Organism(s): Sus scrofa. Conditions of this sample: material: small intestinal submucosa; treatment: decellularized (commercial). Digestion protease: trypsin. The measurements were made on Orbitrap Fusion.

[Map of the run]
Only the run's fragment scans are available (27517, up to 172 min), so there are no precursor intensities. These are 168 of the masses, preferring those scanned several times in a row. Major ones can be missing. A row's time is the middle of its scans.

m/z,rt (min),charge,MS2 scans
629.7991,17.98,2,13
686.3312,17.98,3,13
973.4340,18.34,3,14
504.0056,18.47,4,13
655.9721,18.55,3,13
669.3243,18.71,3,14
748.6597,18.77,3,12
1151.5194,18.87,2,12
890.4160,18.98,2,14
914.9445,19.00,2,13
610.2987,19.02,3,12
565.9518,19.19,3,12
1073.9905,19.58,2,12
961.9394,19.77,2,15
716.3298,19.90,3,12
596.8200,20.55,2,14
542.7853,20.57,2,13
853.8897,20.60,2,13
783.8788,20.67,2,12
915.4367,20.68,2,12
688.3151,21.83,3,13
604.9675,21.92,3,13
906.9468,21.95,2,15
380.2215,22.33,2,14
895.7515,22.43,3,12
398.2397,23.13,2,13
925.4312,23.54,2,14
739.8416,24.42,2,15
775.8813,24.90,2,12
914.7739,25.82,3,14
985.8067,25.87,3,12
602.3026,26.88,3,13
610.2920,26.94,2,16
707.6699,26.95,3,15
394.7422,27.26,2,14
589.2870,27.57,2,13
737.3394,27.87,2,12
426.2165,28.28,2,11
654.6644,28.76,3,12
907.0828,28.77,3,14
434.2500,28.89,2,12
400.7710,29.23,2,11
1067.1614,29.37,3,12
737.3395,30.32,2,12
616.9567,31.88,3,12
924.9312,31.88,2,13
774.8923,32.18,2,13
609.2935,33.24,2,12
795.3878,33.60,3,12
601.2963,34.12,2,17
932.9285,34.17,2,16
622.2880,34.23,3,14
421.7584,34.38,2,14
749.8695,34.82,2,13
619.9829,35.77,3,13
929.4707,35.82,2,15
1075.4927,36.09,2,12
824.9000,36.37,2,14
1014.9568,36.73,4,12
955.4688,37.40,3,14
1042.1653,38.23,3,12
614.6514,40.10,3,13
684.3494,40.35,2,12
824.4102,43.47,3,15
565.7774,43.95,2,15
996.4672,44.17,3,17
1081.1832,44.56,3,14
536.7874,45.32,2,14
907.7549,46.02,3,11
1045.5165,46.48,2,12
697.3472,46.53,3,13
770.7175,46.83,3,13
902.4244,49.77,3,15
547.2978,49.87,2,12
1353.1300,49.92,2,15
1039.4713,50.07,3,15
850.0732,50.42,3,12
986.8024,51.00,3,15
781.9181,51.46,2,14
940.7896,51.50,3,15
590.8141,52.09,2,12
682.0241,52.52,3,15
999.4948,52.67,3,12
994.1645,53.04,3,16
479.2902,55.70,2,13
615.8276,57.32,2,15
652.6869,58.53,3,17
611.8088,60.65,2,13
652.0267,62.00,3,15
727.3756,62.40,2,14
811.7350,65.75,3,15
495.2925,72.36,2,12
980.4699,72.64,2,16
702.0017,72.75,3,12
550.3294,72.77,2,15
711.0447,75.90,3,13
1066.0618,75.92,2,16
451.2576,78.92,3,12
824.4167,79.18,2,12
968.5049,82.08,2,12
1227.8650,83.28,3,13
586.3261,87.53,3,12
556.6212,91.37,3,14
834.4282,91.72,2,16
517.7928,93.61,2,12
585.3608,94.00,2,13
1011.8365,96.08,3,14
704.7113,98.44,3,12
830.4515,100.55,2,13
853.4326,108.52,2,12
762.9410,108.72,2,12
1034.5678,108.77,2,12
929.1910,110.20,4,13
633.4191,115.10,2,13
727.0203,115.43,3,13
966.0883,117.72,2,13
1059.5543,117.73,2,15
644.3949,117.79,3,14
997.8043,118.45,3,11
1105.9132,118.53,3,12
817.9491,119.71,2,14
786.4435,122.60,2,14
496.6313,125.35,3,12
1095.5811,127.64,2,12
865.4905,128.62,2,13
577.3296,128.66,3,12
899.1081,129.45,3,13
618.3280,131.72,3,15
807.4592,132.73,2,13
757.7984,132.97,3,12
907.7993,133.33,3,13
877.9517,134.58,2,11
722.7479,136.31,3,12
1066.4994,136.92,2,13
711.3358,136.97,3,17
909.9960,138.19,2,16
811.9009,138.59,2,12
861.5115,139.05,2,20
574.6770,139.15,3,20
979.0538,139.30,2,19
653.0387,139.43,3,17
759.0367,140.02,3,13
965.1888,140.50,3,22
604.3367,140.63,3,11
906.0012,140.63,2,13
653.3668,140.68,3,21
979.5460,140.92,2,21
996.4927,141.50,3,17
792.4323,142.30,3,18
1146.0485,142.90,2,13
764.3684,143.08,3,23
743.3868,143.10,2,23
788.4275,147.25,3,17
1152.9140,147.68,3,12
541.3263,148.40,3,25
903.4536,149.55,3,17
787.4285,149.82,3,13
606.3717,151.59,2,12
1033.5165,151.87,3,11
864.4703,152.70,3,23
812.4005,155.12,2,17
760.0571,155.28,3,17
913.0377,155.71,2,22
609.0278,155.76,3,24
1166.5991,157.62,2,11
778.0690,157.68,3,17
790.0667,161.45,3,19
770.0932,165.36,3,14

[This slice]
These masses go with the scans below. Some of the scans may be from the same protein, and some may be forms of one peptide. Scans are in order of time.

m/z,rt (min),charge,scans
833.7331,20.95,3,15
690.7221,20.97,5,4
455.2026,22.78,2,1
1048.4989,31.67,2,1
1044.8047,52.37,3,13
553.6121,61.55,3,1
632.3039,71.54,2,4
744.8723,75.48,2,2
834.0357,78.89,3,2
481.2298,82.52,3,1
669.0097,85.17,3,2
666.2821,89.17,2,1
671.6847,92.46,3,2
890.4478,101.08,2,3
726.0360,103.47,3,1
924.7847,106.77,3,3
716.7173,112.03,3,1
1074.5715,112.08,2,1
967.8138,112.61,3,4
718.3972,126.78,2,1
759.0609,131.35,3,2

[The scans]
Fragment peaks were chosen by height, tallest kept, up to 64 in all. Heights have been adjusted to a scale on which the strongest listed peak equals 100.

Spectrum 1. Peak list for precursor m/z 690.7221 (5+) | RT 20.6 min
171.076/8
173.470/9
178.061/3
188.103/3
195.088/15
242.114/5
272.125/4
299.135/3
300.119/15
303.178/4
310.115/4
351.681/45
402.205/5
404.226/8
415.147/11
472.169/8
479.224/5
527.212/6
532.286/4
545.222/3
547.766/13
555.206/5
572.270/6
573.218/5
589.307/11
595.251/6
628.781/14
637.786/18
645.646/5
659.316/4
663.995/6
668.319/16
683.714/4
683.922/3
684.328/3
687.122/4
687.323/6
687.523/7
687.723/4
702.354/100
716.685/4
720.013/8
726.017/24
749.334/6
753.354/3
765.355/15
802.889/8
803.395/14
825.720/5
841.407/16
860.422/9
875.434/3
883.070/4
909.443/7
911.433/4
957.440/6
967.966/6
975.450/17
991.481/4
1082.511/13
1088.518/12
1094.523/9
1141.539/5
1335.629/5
Sequences that fit: unknown

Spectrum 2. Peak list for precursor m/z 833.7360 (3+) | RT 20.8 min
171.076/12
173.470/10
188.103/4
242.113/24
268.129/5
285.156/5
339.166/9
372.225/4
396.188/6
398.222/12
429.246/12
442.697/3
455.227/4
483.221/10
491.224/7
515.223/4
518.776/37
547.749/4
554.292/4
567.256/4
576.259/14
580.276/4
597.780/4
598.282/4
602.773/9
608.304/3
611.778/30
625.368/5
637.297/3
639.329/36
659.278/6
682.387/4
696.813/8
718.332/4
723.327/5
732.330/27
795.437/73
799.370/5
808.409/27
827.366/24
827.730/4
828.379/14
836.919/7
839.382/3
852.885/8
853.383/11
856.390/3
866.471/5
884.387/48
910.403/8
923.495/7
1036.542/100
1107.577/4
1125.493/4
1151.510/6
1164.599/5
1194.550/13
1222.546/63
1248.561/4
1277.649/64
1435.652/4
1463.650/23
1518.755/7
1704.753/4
Sequences that fit: no confident match

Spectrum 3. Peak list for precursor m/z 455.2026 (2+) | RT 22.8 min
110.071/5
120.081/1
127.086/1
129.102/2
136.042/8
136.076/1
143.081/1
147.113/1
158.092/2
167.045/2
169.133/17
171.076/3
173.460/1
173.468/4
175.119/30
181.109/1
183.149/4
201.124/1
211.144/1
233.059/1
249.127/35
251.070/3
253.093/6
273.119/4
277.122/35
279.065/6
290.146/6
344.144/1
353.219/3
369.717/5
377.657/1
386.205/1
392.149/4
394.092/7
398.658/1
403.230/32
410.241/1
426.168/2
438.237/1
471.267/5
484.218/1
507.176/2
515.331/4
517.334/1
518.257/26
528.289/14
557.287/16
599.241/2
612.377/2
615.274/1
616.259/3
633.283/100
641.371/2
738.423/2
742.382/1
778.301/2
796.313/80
Sequences that fit:
#1 LM(diox)DDLDR: 0.45
#2 LM(diox)DDIDR: 0.45
Source protein: Protein S100-A6 (S100A6, Q2EN75)
Interpreted peaks, taking the likeliest candidate:
175.119 y1
290.146 y2
403.230 y3
518.257 y4
633.283 y5
796.313 y6
398.658 y6^2
277.122 b2
392.149 b3
507.176 b4
158.092 y1-17
273.119 y2-17
386.205 y3-17
615.274 y5-18
616.259 y5-17
778.301 y6-18
249.127 a2
251.070 internal M(diox)D-28
279.065 internal M(diox)D
344.144 internal DDL
394.092 internal M(diox)DD

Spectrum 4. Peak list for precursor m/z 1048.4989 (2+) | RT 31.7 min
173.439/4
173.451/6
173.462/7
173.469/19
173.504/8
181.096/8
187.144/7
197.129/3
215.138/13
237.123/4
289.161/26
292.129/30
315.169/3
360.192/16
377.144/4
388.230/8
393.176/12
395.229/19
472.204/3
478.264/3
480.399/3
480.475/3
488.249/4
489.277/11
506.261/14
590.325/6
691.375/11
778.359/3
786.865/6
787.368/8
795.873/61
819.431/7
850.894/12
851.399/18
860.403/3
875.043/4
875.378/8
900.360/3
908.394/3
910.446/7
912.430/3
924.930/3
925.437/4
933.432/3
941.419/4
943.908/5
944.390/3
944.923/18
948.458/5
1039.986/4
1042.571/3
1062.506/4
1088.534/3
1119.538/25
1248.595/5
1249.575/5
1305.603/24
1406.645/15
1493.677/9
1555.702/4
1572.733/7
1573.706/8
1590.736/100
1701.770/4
Sequences that fit:
#1 ITYQPSTGEGNEQTTTVGGR: 0.99
Source protein: Collagen alpha-1(XII) chain (COL12A1, A0A8D1QHX8)
Interpreted peaks:
289.161 y3
388.230 y4
489.277 y5
590.325 y6
691.375 y7
819.431 y8
1062.506 y10
1119.538 y11
1248.595 y12
1305.603 y13
1406.645 y14
1493.677 y15
1590.736 y16
795.873 y16^2
215.138 b2
506.261 b4
1572.733 y16-18
1573.706 y16-17
786.865 y16-18^2
1701.770 y17-17
850.894 y17-18^2
197.129 b2-18
360.192 b3-18
488.249 b4-18
187.144 a2
478.264 a4
1039.986 parent-17^2
292.129 internal YQ
315.169 internal TVGG
393.176 internal TYQ
472.204 internal PSTGE
787.368 y16-18^2 iso1
851.399 y17-18^2 iso1

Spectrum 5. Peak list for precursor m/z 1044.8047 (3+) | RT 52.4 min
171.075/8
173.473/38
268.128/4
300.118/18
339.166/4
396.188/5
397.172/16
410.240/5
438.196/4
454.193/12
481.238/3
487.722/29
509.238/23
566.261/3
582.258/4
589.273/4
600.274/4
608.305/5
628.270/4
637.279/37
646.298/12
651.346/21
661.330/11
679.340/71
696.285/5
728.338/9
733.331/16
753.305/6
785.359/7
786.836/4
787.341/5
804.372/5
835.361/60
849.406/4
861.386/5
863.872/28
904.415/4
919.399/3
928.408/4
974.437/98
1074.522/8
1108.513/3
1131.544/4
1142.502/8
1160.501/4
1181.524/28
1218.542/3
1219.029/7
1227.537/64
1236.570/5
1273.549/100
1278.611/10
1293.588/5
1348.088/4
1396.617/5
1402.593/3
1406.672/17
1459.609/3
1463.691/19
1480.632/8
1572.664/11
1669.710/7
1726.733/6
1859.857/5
Sequences that fit: no confident match

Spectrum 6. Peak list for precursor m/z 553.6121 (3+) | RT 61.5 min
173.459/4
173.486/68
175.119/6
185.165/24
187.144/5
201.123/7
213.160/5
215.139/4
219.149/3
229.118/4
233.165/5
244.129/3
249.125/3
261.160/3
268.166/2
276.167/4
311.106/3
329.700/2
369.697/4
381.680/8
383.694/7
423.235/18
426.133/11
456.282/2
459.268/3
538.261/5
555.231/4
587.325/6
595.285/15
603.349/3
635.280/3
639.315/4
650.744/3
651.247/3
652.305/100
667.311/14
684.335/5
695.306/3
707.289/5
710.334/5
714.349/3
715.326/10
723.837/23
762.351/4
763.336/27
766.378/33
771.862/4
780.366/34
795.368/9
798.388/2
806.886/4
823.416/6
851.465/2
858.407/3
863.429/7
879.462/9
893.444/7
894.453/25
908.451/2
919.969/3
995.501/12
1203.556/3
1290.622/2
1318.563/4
Sequences that fit:
#1 VIKDFM(diox)IQGGDFTR: 0.90
Source protein: Peptidyl-prolyl cis-trans isomerase (PPIB, A0A286ZW70)
Interpreted peaks:
175.119 y1
276.167 y2
423.235 y3
538.261 y4
595.285 y5
652.305 y6
780.366 y7
893.444 y8
1203.556 y10
1318.563 y11
723.837 y12^2
213.160 b2
456.282 b4
603.349 b5
766.378 b6
383.694 b6^2
879.462 b7
635.280 y6-17
762.351 y7-18
763.336 y7-17
381.680 y7-18^2
715.326 y12-17^2
771.862 y13-17^2
185.165 a2
851.465 a7
244.129 internal KD
249.125 internal FT
311.106 internal FM(diox)
426.133 internal DFM(diox)

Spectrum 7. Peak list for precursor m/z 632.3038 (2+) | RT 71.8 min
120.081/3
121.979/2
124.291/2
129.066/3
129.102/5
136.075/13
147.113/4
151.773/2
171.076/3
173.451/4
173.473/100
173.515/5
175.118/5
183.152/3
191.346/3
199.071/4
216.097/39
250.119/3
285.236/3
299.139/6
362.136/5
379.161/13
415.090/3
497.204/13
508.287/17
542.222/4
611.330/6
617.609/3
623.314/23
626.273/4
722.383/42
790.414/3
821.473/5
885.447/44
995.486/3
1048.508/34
Sequences that fit:
#1 TNYYVDFSVR: 0.99
Source protein: Histidine-rich glycoprotein (A0A8D1ISJ5)
Interpreted peaks:
175.118 y1
508.287 y4
623.314 y5
722.383 y6
885.447 y7
1048.508 y8
216.097 b2
379.161 b3
542.222 b4
199.071 b2-17
362.136 b3-17
120.081 imm. F
136.075 imm. Y

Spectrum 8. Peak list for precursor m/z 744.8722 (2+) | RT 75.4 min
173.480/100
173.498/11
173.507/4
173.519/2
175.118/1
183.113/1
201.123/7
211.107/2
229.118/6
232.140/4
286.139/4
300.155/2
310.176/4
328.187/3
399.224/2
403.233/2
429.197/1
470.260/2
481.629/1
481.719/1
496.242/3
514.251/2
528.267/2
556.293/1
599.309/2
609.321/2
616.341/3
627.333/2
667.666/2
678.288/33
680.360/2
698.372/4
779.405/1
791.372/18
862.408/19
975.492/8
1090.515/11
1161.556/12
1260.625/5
Sequences that fit:
#1 EVVADLALP(ox)M(ox)ADGR: 0.70
Source protein: Prostacyclin synthase (A0A4X1UHI7), if the peptide is right
Interpreted peaks:
175.118 y1
232.140 y2
678.288 y6
791.372 y7
862.408 y8
975.492 y9
1090.515 y10
1161.556 y11
1260.625 y12
229.118 b2
328.187 b3
399.224 b4
514.251 b5
627.333 b6
698.372 b7
211.107 b2-18
310.176 b3-18
496.242 b5-18
609.321 b6-18
201.123 a2
286.139 internal VAD
300.155 internal ADL

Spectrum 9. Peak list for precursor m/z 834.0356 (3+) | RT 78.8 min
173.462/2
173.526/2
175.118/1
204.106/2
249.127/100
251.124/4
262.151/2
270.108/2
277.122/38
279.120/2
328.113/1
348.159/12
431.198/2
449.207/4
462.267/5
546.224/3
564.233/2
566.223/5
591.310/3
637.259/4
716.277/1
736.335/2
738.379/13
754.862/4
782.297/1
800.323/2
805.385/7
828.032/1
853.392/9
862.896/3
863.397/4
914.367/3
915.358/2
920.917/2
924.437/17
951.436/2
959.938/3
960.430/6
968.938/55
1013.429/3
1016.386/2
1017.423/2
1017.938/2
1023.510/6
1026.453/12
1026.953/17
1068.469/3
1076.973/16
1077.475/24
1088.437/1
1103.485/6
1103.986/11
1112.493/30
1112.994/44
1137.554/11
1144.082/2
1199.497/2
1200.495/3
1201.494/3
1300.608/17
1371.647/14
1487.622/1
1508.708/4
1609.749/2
Sequences that fit:
#1 M(diox)IATDPDDTHAYNVADFESLSR: 0.85
Source protein: Collagen alpha-1(XII) chain (COL12A1, A0A8D1QHX8)
Interpreted peaks:
175.118 y1
262.151 y2
462.267 y4
591.310 y5
738.379 y6
924.437 y8
1023.510 y9
1137.554 y10
1300.608 y11
1371.647 y12
1508.708 y13
754.862 y13^2
1609.749 y14
805.385 y14^2
862.896 y15^2
968.938 y17^2
1026.453 y18^2
1076.973 y19^2
1112.493 y20^2
277.122 b2
348.159 b3
449.207 b4
564.233 b5
1200.495 b11
959.938 y17-18^2
960.430 y17-17^2
1017.938 y18-17^2
1068.469 y19-17^2
1103.485 y20-18^2
1103.986 y20-17^2
431.198 b4-18
546.224 b5-18
249.127 a2
828.032 parent-18^3
328.113 internal DPD
566.223 internal PDDTH
637.259 internal PDDTHA
863.397 y15^2 iso1
1026.953 y18^2 iso1
1077.475 y19^2 iso1
1112.994 y20^2 iso1
1201.494 b11 iso1

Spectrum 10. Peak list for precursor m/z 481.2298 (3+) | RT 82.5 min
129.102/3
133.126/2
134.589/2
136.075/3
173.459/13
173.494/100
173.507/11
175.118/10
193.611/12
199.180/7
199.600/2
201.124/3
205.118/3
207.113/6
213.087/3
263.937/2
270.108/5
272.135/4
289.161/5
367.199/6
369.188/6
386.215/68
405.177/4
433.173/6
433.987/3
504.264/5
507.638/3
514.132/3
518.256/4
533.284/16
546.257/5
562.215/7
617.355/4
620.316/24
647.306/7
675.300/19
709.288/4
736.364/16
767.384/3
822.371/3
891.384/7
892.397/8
Sequences that fit:
#1 LPDGYEFSFPNR: 0.99
Source protein: Galectin-1 (LGALS1, Q49I35)
Interpreted peaks:
175.118 y1
289.161 y2
386.215 y3
193.611 y3^2
533.284 y4
620.316 y5
767.384 y6
546.257 b5
675.300 b6
822.371 b7
272.135 y2-17
369.188 y3-17
891.384 b8-18
647.306 a6
213.087 internal PD
270.108 internal PDG
433.173 internal PDGY
562.215 internal PDGYE
709.288 internal PDGYEF
136.075 imm. Y

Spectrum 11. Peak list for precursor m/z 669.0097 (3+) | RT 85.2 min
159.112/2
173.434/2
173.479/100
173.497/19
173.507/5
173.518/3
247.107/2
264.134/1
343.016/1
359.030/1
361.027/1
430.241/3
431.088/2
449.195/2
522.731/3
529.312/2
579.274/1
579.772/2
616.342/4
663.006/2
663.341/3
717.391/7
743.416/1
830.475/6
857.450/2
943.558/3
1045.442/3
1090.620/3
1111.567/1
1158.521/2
Sequences that fit:
#1 QYNDGLSHFIITSVSPAR: 0.90
Source protein: Laminin subunit alpha-4 (A0A8D0VTD4)
Interpreted peaks:
430.241 y4
529.312 y5
616.342 y6
717.391 y7
830.475 y8
943.558 y9
1090.620 y10
857.450 y16^2
449.195 b8-18^2
1045.442 b9-17
522.731 b9-18^2
1158.521 b10-17
579.274 b10-18^2
264.134 a2
663.006 parent-18^3
663.341 parent-17^3
579.772 b10-18^2 iso1

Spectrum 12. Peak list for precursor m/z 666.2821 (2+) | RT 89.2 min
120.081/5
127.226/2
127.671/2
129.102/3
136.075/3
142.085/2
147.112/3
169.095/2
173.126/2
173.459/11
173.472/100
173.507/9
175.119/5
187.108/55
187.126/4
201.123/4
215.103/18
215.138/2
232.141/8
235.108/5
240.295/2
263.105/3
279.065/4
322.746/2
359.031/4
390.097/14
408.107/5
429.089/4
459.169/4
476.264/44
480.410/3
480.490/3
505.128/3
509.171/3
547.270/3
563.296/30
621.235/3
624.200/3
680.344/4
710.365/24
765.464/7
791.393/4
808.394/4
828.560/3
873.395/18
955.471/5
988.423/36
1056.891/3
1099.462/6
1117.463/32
Sequences that fit:
#1 DVEDM(diox)FSPFGR: 0.90
Source protein: ELAV-like protein (ELAVL1, A0A8D1MVT4)
Interpreted peaks:
175.119 y1
232.141 y2
476.264 y4
563.296 y5
710.365 y6
873.395 y7
988.423 y8
1117.463 y9
215.103 b2
459.169 b4
1099.462 y9-18
187.108 a2
235.108 internal FS
279.065 internal DM(diox)
390.097 internal EDM(diox)-18
408.107 internal EDM(diox)
120.081 imm. F

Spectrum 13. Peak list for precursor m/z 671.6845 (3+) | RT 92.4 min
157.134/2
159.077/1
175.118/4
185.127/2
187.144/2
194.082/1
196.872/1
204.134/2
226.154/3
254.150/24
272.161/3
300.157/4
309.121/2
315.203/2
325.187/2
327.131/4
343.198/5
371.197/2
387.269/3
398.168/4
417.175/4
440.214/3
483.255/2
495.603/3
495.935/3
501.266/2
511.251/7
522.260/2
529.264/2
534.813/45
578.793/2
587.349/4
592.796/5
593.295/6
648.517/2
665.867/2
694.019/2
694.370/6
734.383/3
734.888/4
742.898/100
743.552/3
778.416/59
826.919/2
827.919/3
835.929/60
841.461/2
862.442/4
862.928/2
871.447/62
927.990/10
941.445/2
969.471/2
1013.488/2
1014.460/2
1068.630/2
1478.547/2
Sequences that fit:
#1 GTIADAPGFDPLRDAEVLR: 0.99
Source protein: Annexin (A0A480XZU6)
Interpreted peaks:
175.118 y1
387.269 y3
587.349 y5
534.813 y9^2
694.370 y12^2
742.898 y13^2
778.416 y14^2
835.929 y15^2
871.447 y16^2
927.990 y17^2
159.077 b2
272.161 b3
343.198 b4
529.264 b6
841.461 y7-17
734.383 y13-17^2
826.919 y15-18^2
862.442 y16-18^2
862.928 y16-17^2
254.150 b3-18
325.187 b4-18
440.214 b5-18
511.251 b6-18
315.203 a4
501.266 a6
157.134 internal IA-28
185.127 internal IA
300.157 internal IAD
417.175 internal PGFD
734.888 y13-17^2 iso1

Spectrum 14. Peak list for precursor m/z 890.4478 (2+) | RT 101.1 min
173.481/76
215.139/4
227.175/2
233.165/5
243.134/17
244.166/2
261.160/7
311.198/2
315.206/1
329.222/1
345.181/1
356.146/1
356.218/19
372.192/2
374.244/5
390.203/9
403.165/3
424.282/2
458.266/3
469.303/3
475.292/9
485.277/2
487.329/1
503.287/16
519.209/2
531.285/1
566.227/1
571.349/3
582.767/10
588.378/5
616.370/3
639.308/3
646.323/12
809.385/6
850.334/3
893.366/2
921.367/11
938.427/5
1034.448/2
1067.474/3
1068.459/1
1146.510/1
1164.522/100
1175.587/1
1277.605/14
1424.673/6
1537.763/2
Sequences that fit:
#1 LELFLPEEYPM(diox)AAPK: 0.90
Source protein: UBC core domain-containing protein (A0A8D0PWY2)
Interpreted peaks:
244.166 y2
315.206 y3
646.323 y6
809.385 y7
938.427 y8
1067.474 y9
1164.522 y10
582.767 y10^2
1277.605 y11
639.308 y11^2
1424.673 y12
1537.763 y13
243.134 b2
356.218 b3
503.287 b4
616.370 b5
1146.510 y10-18
485.277 b4-18
215.139 a2
475.292 a4
588.378 a5
233.165 internal LF-28
261.160 internal LF
356.146 internal PEE
372.192 internal ELF-18
374.244 internal LFL
390.203 internal ELF
403.165 internal PM(diox)AA
519.209 internal PEEY

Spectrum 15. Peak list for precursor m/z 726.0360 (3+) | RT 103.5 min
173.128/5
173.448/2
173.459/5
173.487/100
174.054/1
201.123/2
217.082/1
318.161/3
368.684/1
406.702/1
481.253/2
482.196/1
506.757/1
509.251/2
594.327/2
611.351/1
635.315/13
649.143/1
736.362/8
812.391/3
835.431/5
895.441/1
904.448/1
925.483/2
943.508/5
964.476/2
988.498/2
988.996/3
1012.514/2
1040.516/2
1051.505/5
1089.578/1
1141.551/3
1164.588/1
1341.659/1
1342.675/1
Sequences that fit:
#1 TVPAPTNLW(diox)ISEVTPESFR: 0.35
Source protein: Collagen alpha-1(XII) chain (COL12A1, A0A8D1QHX8), if the peptide is right
Interpreted peaks:
635.315 y5
318.161 y5^2
736.362 y6
368.684 y6^2
835.431 y7
964.476 y8
1051.505 y9
1164.588 y10
904.448 y15^2
988.498 y17^2
201.123 b2
1012.514 b9
1341.659 b12
895.441 y15-18^2
173.128 a2
594.327 internal PAPTNL
988.996 y17^2 iso1

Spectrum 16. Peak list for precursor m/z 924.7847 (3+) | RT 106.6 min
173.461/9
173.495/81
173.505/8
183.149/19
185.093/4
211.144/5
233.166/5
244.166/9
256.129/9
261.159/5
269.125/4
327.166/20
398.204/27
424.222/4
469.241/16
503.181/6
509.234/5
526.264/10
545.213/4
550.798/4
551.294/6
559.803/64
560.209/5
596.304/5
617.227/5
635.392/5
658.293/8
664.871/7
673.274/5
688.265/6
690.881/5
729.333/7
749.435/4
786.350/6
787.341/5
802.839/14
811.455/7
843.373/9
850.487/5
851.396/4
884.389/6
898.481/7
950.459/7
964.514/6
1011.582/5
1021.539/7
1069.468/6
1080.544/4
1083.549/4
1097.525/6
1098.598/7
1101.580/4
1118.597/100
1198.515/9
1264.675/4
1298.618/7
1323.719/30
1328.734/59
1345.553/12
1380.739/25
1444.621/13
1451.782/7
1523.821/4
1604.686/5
Sequences that fit:
#1 LFYAM(diox)AGGPEEM(ox)VPIPGNTNYAILR: 0.85
Source protein: Collagen alpha-1(XII) chain (COL12A1, A0A8D1QHX8)
Interpreted peaks:
635.392 y5
749.435 y6
850.487 y7
964.514 y8
1021.539 y9
1118.597 y10
559.803 y10^2
1328.734 y12
664.871 y12^2
261.159 b2
424.222 b3
658.293 b5
729.333 b6
786.350 b7
843.373 b8
1069.468 b10
1198.515 b11
1345.553 b12
1444.621 b13
1101.580 y10-17
550.798 y10-18^2
551.294 y10-17^2
233.166 a2
183.149 internal PI-28
211.144 internal PI
269.125 internal PGN
503.181 internal PEEM(ox)

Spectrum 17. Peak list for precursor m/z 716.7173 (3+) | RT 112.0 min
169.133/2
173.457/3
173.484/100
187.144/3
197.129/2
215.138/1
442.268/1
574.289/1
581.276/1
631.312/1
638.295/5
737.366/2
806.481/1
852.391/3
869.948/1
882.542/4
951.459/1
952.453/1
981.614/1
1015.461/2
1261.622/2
Sequences that fit:
#1 TLPVPVVSLNIYDVGSTAM(ox)R: 0.90
Source protein: Collagen alpha-1(XII) chain (COL12A1, A0A8D1QHX8)
Interpreted peaks:
581.276 y5
638.295 y6
737.366 y7
852.391 y8
1015.461 y9
215.138 b2
951.459 y9-64
197.129 b2-18
187.144 a2

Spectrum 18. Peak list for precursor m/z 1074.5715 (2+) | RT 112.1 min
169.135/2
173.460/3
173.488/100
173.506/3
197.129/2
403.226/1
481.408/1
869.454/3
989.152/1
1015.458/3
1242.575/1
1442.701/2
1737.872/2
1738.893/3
Sequences that fit:
#1 TLPVPVVSLNIYDVGSTAM(ox)R: 0.60
Source protein: Collagen alpha-1(XII) chain (COL12A1, A0A8D1QHX8), if the peptide is right
Interpreted peaks:
1015.458 y9
1242.575 y11
1442.701 y13
1737.872 y16
869.454 y16^2
197.129 b2-18
1738.893 b17-17

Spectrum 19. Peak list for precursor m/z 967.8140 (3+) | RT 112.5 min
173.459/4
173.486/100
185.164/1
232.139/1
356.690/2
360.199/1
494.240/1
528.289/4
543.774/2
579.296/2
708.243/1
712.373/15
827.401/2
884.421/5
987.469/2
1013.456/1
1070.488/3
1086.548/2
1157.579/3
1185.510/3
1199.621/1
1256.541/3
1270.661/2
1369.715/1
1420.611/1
Sequences that fit:
#1 LVPDTPYSVNIVALYADGEGDPSPAQGR: 0.90
Source protein: Collagen alpha-1(XII) chain (COL12A1, A0A8D1QHX8)
Interpreted peaks:
232.139 y2
360.199 y3
528.289 y5
712.373 y7
356.690 y7^2
827.401 y8
884.421 y9
1013.456 y10
1070.488 y11
1185.510 y12
1256.541 y13
1086.548 b10
1199.621 b11
185.164 a2

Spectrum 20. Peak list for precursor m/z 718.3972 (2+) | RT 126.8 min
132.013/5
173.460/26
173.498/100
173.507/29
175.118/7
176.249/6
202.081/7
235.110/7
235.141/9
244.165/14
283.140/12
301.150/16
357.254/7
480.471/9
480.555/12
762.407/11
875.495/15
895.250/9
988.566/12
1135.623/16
Sequences that fit:
#1 NSVFLIEM(diox)LLPK: 0.85
Source protein: Diamine oxidase [copper-containing] (AOC1, Q9TRC7)
Interpreted peaks:
244.165 y2
357.254 y3
762.407 y6
875.495 y7
988.566 y8
1135.623 y9
202.081 b2
301.150 b3
283.140 b3-18

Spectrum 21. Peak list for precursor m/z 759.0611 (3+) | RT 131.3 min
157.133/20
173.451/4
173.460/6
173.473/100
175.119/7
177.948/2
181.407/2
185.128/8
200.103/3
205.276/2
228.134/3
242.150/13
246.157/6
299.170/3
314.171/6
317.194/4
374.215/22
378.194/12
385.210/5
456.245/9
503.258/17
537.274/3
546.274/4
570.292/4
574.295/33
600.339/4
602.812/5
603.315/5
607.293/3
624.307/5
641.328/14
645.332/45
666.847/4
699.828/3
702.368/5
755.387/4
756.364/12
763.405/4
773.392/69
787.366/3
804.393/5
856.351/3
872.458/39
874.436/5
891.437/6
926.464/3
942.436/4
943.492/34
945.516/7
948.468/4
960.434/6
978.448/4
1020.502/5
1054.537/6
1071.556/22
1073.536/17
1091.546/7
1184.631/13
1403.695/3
Sequences that fit:
#1 AIEAANAYSSILQAVQAAEGAAR: 0.99
Source protein: Laminin subunit alpha-5 (A0A480YRQ6)
Interpreted peaks:
175.119 y1
246.157 y2
317.194 y3
374.215 y4
503.258 y5
574.295 y6
645.332 y7
773.392 y8
872.458 y9
943.492 y10
1071.556 y11
1184.631 y12
185.128 b2
314.171 b3
385.210 b4
456.245 b5
570.292 b6
641.328 b7
804.393 b8
978.448 b10
1091.546 b11
755.387 y8-18
756.364 y8-17
378.194 y8-18^2
926.464 y10-17
1054.537 y11-17
624.307 b7-17
787.366 b8-17
960.434 b10-18
1073.536 b11-18
157.133 a2
200.103 internal QA
228.134 internal VQ
242.150 internal LQ
299.170 internal QAV

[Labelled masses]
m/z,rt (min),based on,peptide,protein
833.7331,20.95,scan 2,no label,-
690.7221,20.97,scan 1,no label,-
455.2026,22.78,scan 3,LM(diox)DDLDR (I or L uncertain),S100A6
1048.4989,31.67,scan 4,ITYQPSTGEGNEQTTTVGGR,COL12A1
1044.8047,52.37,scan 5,no label,-
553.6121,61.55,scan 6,VIKDFM(diox)IQGGDFTR,PPIB
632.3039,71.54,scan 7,TNYYVDFSVR,Histidine-rich glycoprotein (A0A8D1ISJ5)
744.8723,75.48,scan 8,EVVADLALP(ox)M(ox)ADGR (uncertain),"Prostacyclin synthase (A0A4X1UHI7), if the peptide is right"
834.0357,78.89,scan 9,M(diox)IATDPDDTHAYNVADFESLSR,COL12A1
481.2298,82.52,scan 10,LPDGYEFSFPNR,LGALS1
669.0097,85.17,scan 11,QYNDGLSHFIITSVSPAR,Laminin subunit alpha-4 (A0A8D0VTD4)
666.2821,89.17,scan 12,DVEDM(diox)FSPFGR,ELAVL1
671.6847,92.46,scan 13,GTIADAPGFDPLRDAEVLR,Annexin (A0A480XZU6)
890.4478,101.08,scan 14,LELFLPEEYPM(diox)AAPK,UBC core domain-containing protein (A0A8D0PWY2)
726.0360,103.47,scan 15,TVPAPTNLW(diox)ISEVTPESFR (only a guess),"COL12A1, if the peptide is right"
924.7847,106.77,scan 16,LFYAM(diox)AGGPEEM(ox)VPIPGNTNYAILR,COL12A1
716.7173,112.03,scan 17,TLPVPVVSLNIYDVGSTAM(ox)R,COL12A1
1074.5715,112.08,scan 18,TLPVPVVSLNIYDVGSTAM(ox)R (uncertain),"COL12A1, if the peptide is right"
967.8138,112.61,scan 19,LVPDTPYSVNIVALYADGEGDPSPAQGR,COL12A1
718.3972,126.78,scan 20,NSVFLIEM(diox)LLPK,AOC1
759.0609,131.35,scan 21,AIEAANAYSSILQAVQAAEGAAR,Laminin subunit alpha-5 (A0A480YRQ6)

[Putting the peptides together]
- Scans 4, 9, 16, 17 and 19: 5 peptides of Collagen alpha-1(XII) chain (COL12A1, A0A8D1QHX8). These scans cover residues 1346-1367, 1473-1492, 1788-1807, 1879-1903 and 1996-2023 of its 3065 residues. Scans 15 and 18 may belong here too.